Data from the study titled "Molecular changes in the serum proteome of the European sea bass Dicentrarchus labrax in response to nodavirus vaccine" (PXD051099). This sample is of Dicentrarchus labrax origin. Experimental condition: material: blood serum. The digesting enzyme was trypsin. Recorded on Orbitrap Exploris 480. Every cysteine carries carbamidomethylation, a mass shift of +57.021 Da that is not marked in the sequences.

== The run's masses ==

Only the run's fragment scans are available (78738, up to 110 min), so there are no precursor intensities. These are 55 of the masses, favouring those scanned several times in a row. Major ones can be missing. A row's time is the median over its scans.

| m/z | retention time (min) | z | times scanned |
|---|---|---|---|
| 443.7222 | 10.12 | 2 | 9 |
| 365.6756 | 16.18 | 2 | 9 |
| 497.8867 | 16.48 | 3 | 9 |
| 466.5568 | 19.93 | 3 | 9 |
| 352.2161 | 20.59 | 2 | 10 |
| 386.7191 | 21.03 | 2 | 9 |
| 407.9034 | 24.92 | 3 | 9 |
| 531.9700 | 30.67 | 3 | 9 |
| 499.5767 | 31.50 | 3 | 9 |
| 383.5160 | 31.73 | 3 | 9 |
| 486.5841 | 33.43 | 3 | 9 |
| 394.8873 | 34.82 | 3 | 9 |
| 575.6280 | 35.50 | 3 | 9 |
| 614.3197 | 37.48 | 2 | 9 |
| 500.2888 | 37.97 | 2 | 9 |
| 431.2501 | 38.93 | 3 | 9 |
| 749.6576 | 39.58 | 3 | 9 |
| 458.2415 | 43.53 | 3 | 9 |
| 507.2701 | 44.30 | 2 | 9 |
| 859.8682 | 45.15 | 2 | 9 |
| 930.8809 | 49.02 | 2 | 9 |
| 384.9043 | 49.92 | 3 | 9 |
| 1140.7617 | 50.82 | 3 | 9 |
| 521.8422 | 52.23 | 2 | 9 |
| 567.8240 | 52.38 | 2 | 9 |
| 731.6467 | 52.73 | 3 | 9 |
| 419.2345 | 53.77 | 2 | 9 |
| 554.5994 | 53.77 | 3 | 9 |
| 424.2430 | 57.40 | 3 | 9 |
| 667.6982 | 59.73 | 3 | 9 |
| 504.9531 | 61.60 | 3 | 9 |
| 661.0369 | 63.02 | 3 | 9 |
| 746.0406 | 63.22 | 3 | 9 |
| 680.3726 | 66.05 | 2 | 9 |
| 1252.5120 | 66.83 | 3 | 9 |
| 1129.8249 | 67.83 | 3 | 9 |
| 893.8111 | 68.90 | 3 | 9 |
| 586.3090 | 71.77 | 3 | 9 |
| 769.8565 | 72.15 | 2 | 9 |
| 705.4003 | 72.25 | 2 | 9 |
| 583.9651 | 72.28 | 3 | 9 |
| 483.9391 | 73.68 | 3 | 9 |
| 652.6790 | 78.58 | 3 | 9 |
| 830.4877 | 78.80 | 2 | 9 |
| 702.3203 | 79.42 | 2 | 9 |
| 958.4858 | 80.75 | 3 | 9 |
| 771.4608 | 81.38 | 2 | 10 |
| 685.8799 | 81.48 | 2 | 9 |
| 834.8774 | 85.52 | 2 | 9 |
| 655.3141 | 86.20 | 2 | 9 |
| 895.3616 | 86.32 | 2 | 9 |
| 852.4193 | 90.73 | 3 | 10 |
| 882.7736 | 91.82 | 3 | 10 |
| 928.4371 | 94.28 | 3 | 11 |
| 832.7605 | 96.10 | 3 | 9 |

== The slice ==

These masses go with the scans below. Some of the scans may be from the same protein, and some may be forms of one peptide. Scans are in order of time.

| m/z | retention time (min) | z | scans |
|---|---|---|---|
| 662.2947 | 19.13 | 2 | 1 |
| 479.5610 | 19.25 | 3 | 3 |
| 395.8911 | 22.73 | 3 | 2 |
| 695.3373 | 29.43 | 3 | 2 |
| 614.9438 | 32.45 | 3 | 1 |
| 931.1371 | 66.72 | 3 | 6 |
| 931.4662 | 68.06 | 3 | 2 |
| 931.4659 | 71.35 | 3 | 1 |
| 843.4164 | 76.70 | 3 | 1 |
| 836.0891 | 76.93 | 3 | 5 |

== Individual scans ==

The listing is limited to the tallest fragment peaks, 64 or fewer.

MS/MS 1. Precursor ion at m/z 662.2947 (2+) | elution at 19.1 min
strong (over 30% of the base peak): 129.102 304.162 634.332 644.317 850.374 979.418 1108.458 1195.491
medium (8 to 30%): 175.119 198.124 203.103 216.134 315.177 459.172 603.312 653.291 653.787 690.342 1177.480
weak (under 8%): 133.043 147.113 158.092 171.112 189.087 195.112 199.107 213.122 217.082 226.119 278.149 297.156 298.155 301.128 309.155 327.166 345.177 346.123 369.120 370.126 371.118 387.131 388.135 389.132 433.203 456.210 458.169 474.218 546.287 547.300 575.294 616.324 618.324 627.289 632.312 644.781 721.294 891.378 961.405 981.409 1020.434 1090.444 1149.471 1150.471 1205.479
Peptide call: KSEECSGLEER
Conf.: 99%
From: B30.2/SPRY domain-containing protein (si:ch211-14a17.10, A0A8P4GA14)
Peak labels: 133.043 (Imm-C(cam)) | 158.092 (y1-NH3) | 171.112 (int GL) | 175.119 (y1) | 189.087 (int SE-CO) | 198.124 (b2-H2O) | 199.107 (b2-NH3) | 216.134 (b2) | 217.082 (int SE) | 304.162 (y2) | 327.166 (b3-H2O) | 345.177 (b3) | 346.123 (int SEE) | 433.203 (y3) | 456.210 (b4-H2O) | 474.218 (b4) | 546.287 (y4) | 603.312 (y5) | 653.291 (p-H2O^2) | 653.787 (p-NH3^2) | 690.342 (y6) | 850.374 (y7) | 891.378 (b8) | 961.405 (y8-H2O) | 979.418 (y8) | 1020.434 (b9) | 1090.444 (y9-H2O) | 1108.458 (y9) | 1149.471 (b10) | 1150.471 (b10 iso1) | 1177.480 (y10-H2O) | 1195.491 (y10)

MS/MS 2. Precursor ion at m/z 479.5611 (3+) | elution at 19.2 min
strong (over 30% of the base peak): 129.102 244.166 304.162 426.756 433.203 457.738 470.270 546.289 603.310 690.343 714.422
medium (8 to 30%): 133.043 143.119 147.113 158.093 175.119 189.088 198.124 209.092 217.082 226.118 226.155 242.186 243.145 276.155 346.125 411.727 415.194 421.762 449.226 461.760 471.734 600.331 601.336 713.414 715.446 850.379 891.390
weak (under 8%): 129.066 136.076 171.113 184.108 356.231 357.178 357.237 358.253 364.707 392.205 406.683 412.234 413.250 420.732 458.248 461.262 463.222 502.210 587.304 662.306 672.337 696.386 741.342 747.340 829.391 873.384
Relative to scan 1, this peptide measures about 113.09 Da heavier. Recurring here: that scan's y1, y2, y3, y4, y5, y6 and y7. Moved by the same mass: scan 1's b4 to 587.304 (b5 here).
Peptide call: LKSEECSGLEER
Conf.: 98%
From: B30.2/SPRY domain-containing protein (si:ch211-14a17.10, A0A8P4GA14)
Peak labels: 133.043 (Imm-C(cam)) | 158.093 (y1-NH3) | 175.119 (y1) | 242.186 (b2) | 304.162 (y2) | 346.125 (int SEE) | 415.194 (y3-H2O) | 433.203 (y3) | 546.289 (y4) | 587.304 (b5) | 603.310 (y5) | 672.337 (y6-H2O) | 690.343 (y6) | 747.340 (b6) | 850.379 (y7) | 873.384 (b8-H2O) | 891.390 (b8)

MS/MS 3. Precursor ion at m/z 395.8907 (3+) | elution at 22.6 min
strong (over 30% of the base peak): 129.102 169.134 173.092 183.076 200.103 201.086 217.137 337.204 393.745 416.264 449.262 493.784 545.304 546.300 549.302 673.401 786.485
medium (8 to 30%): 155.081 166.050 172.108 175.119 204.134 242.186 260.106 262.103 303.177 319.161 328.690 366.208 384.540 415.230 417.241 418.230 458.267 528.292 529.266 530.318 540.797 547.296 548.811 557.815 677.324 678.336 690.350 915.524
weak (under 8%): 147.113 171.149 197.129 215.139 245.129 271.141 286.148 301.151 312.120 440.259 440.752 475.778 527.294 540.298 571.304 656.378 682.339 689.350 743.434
Peptide call: AQAEIKELQR
Conf.: 99%
From: B30.2/SPRY domain-containing protein (si:ch211-14a17.10, A0A8P4GA14)
Peak labels: 172.108 (a2) | 173.092 (int AE-CO) | 175.119 (y1) | 183.076 (b2-NH3) | 200.103 (b2) | 201.086 (int AE) | 242.186 (int IK) | 271.141 (b3) | 286.148 (y2-NH3) | 303.177 (y2) | 328.690 (y5-NH3^2) | 337.204 (y5^2) | 393.745 (y6^2) | 416.264 (y3) | 449.262 (y7-H2O^2) | 458.267 (y7^2) | 493.784 (y8^2) | 527.294 (y4-H2O) | 545.304 (y4) | 548.811 (y9-H2O^2) | 549.302 (y9-NH3^2) | 557.815 (y9^2) | 656.378 (y5-NH3) | 673.401 (y5) | 786.485 (y6) | 915.524 (y7)

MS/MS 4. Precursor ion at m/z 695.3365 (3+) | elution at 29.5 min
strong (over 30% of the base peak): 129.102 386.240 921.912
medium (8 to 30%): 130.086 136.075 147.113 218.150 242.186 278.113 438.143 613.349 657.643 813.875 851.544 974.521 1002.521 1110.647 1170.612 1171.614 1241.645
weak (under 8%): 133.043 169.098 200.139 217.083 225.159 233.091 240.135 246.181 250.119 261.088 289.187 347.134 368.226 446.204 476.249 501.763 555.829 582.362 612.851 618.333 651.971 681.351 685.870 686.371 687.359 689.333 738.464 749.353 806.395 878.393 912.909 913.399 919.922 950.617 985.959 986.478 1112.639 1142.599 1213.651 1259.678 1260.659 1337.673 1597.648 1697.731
Peptide call: LKSEECSGLEERYEQVK
Conf.: 99%
From: B30.2/SPRY domain-containing protein (si:ch211-14a17.10, A0A8P4GA14)
Peak labels: 129.102 (y1-H2O) | 130.086 (y1-NH3) | 133.043 (Imm-C(cam)) | 136.075 (Imm-Y) | 147.113 (y1) | 225.159 (b2-NH3) | 242.186 (b2) | 246.181 (y2) | 476.249 (y7^2) | 657.643 (y16^3) | 689.333 (p-H2O^3) | 749.353 (y12^2) | 813.875 (y13^2) | 878.393 (y14^2) | 912.909 (y15-H2O^2) | 913.399 (y15-NH3^2) | 919.922 (b15^2) | 921.912 (y15^2) | 985.959 (y16^2) | 1337.673 (y11)

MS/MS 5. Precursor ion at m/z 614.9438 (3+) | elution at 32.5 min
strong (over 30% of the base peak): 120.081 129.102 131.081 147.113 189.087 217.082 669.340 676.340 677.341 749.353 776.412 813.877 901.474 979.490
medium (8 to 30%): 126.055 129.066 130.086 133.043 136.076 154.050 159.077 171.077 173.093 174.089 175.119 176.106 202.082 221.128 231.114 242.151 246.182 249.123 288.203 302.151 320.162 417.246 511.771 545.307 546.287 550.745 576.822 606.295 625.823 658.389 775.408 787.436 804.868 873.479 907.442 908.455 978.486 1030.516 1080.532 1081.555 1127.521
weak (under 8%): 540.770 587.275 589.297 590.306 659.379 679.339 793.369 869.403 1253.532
Relative to scan 4, this peptide measures about 241.18 Da lighter. Shared peaks include scan 4's y1, y2, y12^2 and y13^2.
Peptide call: SEECSGLEERYEQVK
Conf.: 99%
From: B30.2/SPRY domain-containing protein (si:ch211-14a17.10, A0A8P4GA14)
Peak labels: 129.102 (y1-H2O) | 130.086 (y1-NH3) | 133.043 (Imm-C(cam)) | 136.076 (Imm-Y) | 147.113 (y1) | 189.087 (a2) | 217.082 (b2) | 246.182 (y2) | 540.770 (y8^2) | 625.823 (y10^2) | 669.340 (y11^2) | 749.353 (y12^2) | 804.868 (y13-H2O^2) | 813.877 (y13^2) | 1080.532 (y8)

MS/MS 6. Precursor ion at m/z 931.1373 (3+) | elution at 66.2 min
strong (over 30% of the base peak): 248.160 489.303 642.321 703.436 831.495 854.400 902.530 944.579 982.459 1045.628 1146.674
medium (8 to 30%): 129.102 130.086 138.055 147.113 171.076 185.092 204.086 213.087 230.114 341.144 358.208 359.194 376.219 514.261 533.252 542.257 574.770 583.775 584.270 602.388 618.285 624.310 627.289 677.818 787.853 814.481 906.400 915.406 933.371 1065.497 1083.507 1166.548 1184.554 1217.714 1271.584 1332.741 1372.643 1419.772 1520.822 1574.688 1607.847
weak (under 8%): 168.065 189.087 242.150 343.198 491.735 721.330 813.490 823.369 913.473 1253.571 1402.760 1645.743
Peptide call: ERVEQPDQTTSTSDATTLQTLLQTK
Conf.: 99%
From: B30.2/SPRY domain-containing protein (si:ch211-14a17.10, A0A8P4GA14)
Peak labels: 129.102 (y1-H2O) | 130.086 (y1-NH3) | 147.113 (y1) | 171.076 (int TS-H2O) | 185.092 (int PD-CO) | 189.087 (int TS) | 213.087 (int PD) | 230.114 (int QT) | 242.150 (int LQ) | 248.160 (y2) | 341.144 (int QPD) | 343.198 (int TLQ) | 358.208 (y3-H2O) | 359.194 (y3-NH3) | 376.219 (y3) | 489.303 (y4) | 491.735 (b8^2) | 514.261 (b4) | 533.252 (b9-H2O^2) | 542.257 (b9^2) | 583.775 (b10-H2O^2) | 584.270 (b10-NH3^2) | 602.388 (y5) | 624.310 (b5-H2O) | 627.289 (b11-H2O^2) | 642.321 (b5) | 677.818 (b12-H2O^2) | 703.436 (y6) | 721.330 (b13-H2O^2) | 787.853 (b14^2) | 813.490 (y7-H2O) | 823.369 (b15^2) | 831.495 (y7) | 854.400 (b7) | 915.406 (b17-H2O^2) | 944.579 (y8) | 982.459 (b8) | 1045.628 (y9) | 1065.497 (b9-H2O) | 1083.507 (b9) | 1146.674 (y10) | 1166.548 (b10-H2O) | 1184.554 (b10) | 1217.714 (y11) | 1253.571 (b11-H2O) | 1271.584 (b11) | 1332.741 (y12) | 1372.643 (b12) | 1419.772 (y13) | 1520.822 (y14) | 1574.688 (b14) | 1607.847 (y15) | 1645.743 (b15)

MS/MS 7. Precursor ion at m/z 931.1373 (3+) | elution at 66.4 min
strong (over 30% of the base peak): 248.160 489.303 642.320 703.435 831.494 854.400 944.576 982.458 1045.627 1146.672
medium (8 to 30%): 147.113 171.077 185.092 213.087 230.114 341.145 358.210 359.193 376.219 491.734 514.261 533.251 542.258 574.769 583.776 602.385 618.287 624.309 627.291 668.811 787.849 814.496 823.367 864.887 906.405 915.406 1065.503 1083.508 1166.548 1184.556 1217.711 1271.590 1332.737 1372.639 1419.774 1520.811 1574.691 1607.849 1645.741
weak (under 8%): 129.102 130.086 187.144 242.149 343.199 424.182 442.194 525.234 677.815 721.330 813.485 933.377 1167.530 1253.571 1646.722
Same precursor as scan 6 and at about the same time. The peaks in common include that scan's y8, y9, y10, y11, y12, y13, y14 and y15.
Peptide call: ERVEQPDQTTSTSDATTLQTLLQTK
Conf.: 99%
From: B30.2/SPRY domain-containing protein (si:ch211-14a17.10, A0A8P4GA14)
Peak labels: 129.102 (y1-H2O) | 130.086 (y1-NH3) | 147.113 (y1) | 185.092 (int PD-CO) | 213.087 (int PD) | 230.114 (int QT) | 242.149 (int LQ) | 248.160 (y2) | 341.145 (int QPD) | 343.199 (int TLQ) | 358.210 (y3-H2O) | 359.193 (y3-NH3) | 376.219 (y3) | 442.194 (int PDQT) | 489.303 (y4) | 491.734 (b8^2) | 514.261 (b4) | 533.251 (b9-H2O^2) | 542.258 (b9^2) | 583.776 (b10-H2O^2) | 602.385 (y5) | 624.309 (b5-H2O) | 627.291 (b11-H2O^2) | 642.320 (b5) | 677.815 (b12-H2O^2) | 703.435 (y6) | 721.330 (b13-H2O^2) | 787.849 (b14^2) | 813.485 (y7-H2O) | 823.367 (b15^2) | 831.494 (y7) | 854.400 (b7) | 864.887 (b16-H2O^2) | 915.406 (b17-H2O^2) | 944.576 (y8) | 982.458 (b8) | 1045.627 (y9) | 1065.503 (b9-H2O) | 1083.508 (b9) | 1146.672 (y10) | 1166.548 (b10-H2O) | 1167.530 (b10-NH3) | 1184.556 (b10) | 1217.711 (y11) | 1253.571 (b11-H2O) | 1271.590 (b11) | 1332.737 (y12) | 1372.639 (b12) | 1419.774 (y13) | 1520.811 (y14) | 1574.691 (b14) | 1607.849 (y15) | 1645.741 (b15)

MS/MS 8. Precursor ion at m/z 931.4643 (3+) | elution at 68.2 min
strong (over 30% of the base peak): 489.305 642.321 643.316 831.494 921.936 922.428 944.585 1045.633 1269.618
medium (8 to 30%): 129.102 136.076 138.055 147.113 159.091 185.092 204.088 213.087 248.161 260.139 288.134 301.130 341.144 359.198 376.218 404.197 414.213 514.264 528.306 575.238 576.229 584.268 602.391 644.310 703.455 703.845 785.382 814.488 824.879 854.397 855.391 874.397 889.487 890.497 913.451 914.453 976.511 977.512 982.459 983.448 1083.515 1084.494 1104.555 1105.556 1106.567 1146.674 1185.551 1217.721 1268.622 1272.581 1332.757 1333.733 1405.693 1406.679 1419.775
Compared with scan 6, the neutral mass is about 0.98 Da heavier. Recurring here: scan 6's y5, y7, y8, y9, y10, y11, y12 and y13. Shifted by that mass: that scan's b8 to 983.448, b9 to 1084.494, b10 to 1185.551, b11 to 1272.581.
Peptide call: ERVEQPDQ[Deamidated]TTSTSDATTLQTLLQTK
Conf.: 75%
Other candidates: ERVEQ[Deamidated]PDQTTSTSDATTLQTLLQTK - 15%
These differ only in where the modification sits.
From: B30.2/SPRY domain-containing protein (si:ch211-14a17.10, A0A8P4GA14)
Peak labels (best match): 129.102 (y1-H2O) | 147.113 (y1) | 248.161 (y2) | 359.198 (y3-NH3) | 376.218 (y3) | 489.305 (y4) | 514.264 (b4) | 584.268 (b10-H2O^2) | 602.391 (y5) | 642.321 (b5) | 831.494 (y7) | 854.397 (b7) | 874.397 (b16^2) | 944.585 (y8) | 983.448 (b8) | 1045.633 (y9) | 1084.494 (b9) | 1146.674 (y10) | 1185.551 (b10) | 1217.721 (y11) | 1272.581 (b11) | 1332.757 (y12) | 1419.775 (y13)

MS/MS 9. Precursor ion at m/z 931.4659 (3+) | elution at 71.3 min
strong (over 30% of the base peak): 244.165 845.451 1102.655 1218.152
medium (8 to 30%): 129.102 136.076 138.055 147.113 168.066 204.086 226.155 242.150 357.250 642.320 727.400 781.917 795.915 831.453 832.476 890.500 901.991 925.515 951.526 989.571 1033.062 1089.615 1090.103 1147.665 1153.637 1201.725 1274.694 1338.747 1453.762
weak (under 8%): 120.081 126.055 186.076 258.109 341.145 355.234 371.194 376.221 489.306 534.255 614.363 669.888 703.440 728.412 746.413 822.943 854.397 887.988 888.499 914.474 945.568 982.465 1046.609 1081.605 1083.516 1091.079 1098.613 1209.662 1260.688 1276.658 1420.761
Against scan 6, this peptide measures about 0.99 Da heavier. The peaks in common include scan 6's b5, b7, b8, b9, y1, y3, y4 and y6. Moved by the same mass: that scan's y7 to 832.476, y8 to 945.568, y9 to 1046.609, y10 to 1147.665, y13 to 1420.761.
Peptide call: ERVEQPDQTTSTSDATTLQ[Deamidated]TLLQTK
Conf.: 99%
From: B30.2/SPRY domain-containing protein (si:ch211-14a17.10, A0A8P4GA14)
Peak labels: 129.102 (y1-H2O) | 147.113 (y1) | 376.221 (y3) | 489.306 (y4) | 642.320 (b5) | 703.440 (y6) | 795.915 (y15-H2O^2) | 832.476 (y7) | 854.397 (b7) | 945.568 (y8) | 982.465 (b8) | 1046.609 (y9) | 1083.516 (b9) | 1147.665 (y10) | 1420.761 (y13)

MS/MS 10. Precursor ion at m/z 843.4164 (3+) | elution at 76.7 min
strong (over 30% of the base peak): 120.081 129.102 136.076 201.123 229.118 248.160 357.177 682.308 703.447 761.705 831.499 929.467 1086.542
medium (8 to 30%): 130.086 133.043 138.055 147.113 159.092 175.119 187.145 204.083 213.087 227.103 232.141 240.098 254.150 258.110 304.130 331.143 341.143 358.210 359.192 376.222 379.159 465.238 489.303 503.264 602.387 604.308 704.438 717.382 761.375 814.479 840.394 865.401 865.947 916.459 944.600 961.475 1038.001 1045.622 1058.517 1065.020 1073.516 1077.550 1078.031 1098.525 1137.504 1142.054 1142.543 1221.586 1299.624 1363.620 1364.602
Against scan 6, this peptide measures about 263.16 Da lighter. Shared peaks include scan 6's y1, y2, y3, y4, y5, y6, y7 and y9.
Peptide call: VEQPDQTTSTSDATTLQTLLQTK with a sodium ion in place of a proton (+21.982 Da) (unlocalised)
Conf.: 90%
From: B30.2/SPRY domain-containing protein (si:ch211-14a17.10, A0A8P4GA14)
Peak labels: 129.102 (y1-H2O) | 130.086 (y1-NH3) | 147.113 (y1) | 201.123 (a2) | 213.087 (int PD) | 229.118 (b2) | 240.098 (int EQ-H2O) | 248.160 (y2) | 258.110 (int EQ) | 341.143 (int QPD) | 357.177 (b3) | 358.210 (y3-H2O) | 359.192 (y3-NH3) | 376.222 (y3) | 489.303 (y4) | 602.387 (y5) | 703.447 (y6) | 814.479 (y7-NH3) | 831.499 (y7) | 865.947 (y16^2) | 916.459 (y17^2) | 1038.001 (y19^2) | 1045.622 (y9) | 1077.550 (y20-H2O^2) | 1078.031 (y20-NH3^2) | 1086.542 (y20^2) | 1142.054 (y21-NH3^2)

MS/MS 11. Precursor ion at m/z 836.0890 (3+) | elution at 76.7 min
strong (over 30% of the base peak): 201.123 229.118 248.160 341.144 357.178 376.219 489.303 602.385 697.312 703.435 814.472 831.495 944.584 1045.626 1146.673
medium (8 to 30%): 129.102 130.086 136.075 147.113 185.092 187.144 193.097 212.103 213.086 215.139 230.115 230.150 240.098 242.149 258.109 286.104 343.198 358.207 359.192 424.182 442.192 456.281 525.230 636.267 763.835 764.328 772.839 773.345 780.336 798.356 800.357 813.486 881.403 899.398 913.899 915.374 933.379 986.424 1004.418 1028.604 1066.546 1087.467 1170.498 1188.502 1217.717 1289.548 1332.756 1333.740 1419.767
Relative to scan 10, this peptide measures about 21.98 Da lighter. The peaks in common include that scan's y1, y2, y3, y4, y5, y6, y7 and y9.
Peptide call: VEQPDQTTSTSDATTLQTLLQTK
Conf.: 99%
From: B30.2/SPRY domain-containing protein (si:ch211-14a17.10, A0A8P4GA14)
Peak labels: 129.102 (y1-H2O) | 130.086 (y1-NH3) | 147.113 (y1) | 185.092 (int PD-CO) | 187.144 (int TL-CO) | 201.123 (a2) | 212.103 (int QT-H2O) | 213.086 (int PD) | 215.139 (int TL) | 229.118 (b2) | 230.115 (int QT) | 230.150 (y2-H2O) | 240.098 (int EQ-H2O) | 242.149 (int LQ) | 248.160 (y2) | 258.109 (int EQ) | 341.144 (int QPD) | 343.198 (int TLQ) | 357.178 (b3) | 358.207 (y3-H2O) | 359.192 (y3-NH3) | 376.219 (y3) | 442.192 (int PDQT) | 456.281 (int LQTL) | 489.303 (y4) | 602.385 (y5) | 697.312 (b6) | 703.435 (y6) | 798.356 (b7) | 813.486 (y7-H2O) | 814.472 (y7-NH3) | 831.495 (y7) | 881.403 (b8-H2O) | 944.584 (y8) | 1028.604 (y9-NH3) | 1045.626 (y9) | 1066.546 (y20-H2O^2) | 1146.673 (y10) | 1217.717 (y11) | 1289.548 (b12) | 1419.767 (y13)

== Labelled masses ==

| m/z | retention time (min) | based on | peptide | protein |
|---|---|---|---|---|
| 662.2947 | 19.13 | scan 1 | KSEECSGLEER | si:ch211-14a17.10 |
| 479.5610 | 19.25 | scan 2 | LKSEECSGLEER | si:ch211-14a17.10 |
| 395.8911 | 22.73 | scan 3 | AQAEIKELQR | si:ch211-14a17.10 |
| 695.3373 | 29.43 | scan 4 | LKSEECSGLEERYEQVK | si:ch211-14a17.10 |
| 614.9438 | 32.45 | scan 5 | SEECSGLEERYEQVK | si:ch211-14a17.10 |
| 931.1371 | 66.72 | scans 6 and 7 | ERVEQPDQTTSTSDATTLQTLLQTK | si:ch211-14a17.10 |
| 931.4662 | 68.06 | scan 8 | ERVEQPDQ[Deamidated]TTSTSDATTLQTLLQTK (site uncertain) | si:ch211-14a17.10 |
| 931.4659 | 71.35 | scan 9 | ERVEQPDQTTSTSDATTLQ[Deamidated]TLLQTK | si:ch211-14a17.10 |
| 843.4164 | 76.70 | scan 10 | VEQPDQTTSTSDATTLQTLLQTK plus a sodium ion in place of a proton (+21.982 Da), site not determined | si:ch211-14a17.10 |
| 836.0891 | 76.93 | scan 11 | VEQPDQTTSTSDATTLQTLLQTK | si:ch211-14a17.10 |

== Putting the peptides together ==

- Scans 1, 2, 3, 4, 5, 6, 7, 8, 9, 10 and 11: 7 peptides of B30.2/SPRY domain-containing protein (si:ch211-14a17.10, A0A8P4GA14). These scans cover residues 396-420, 427-436 and 440-456 of its 1580 residues.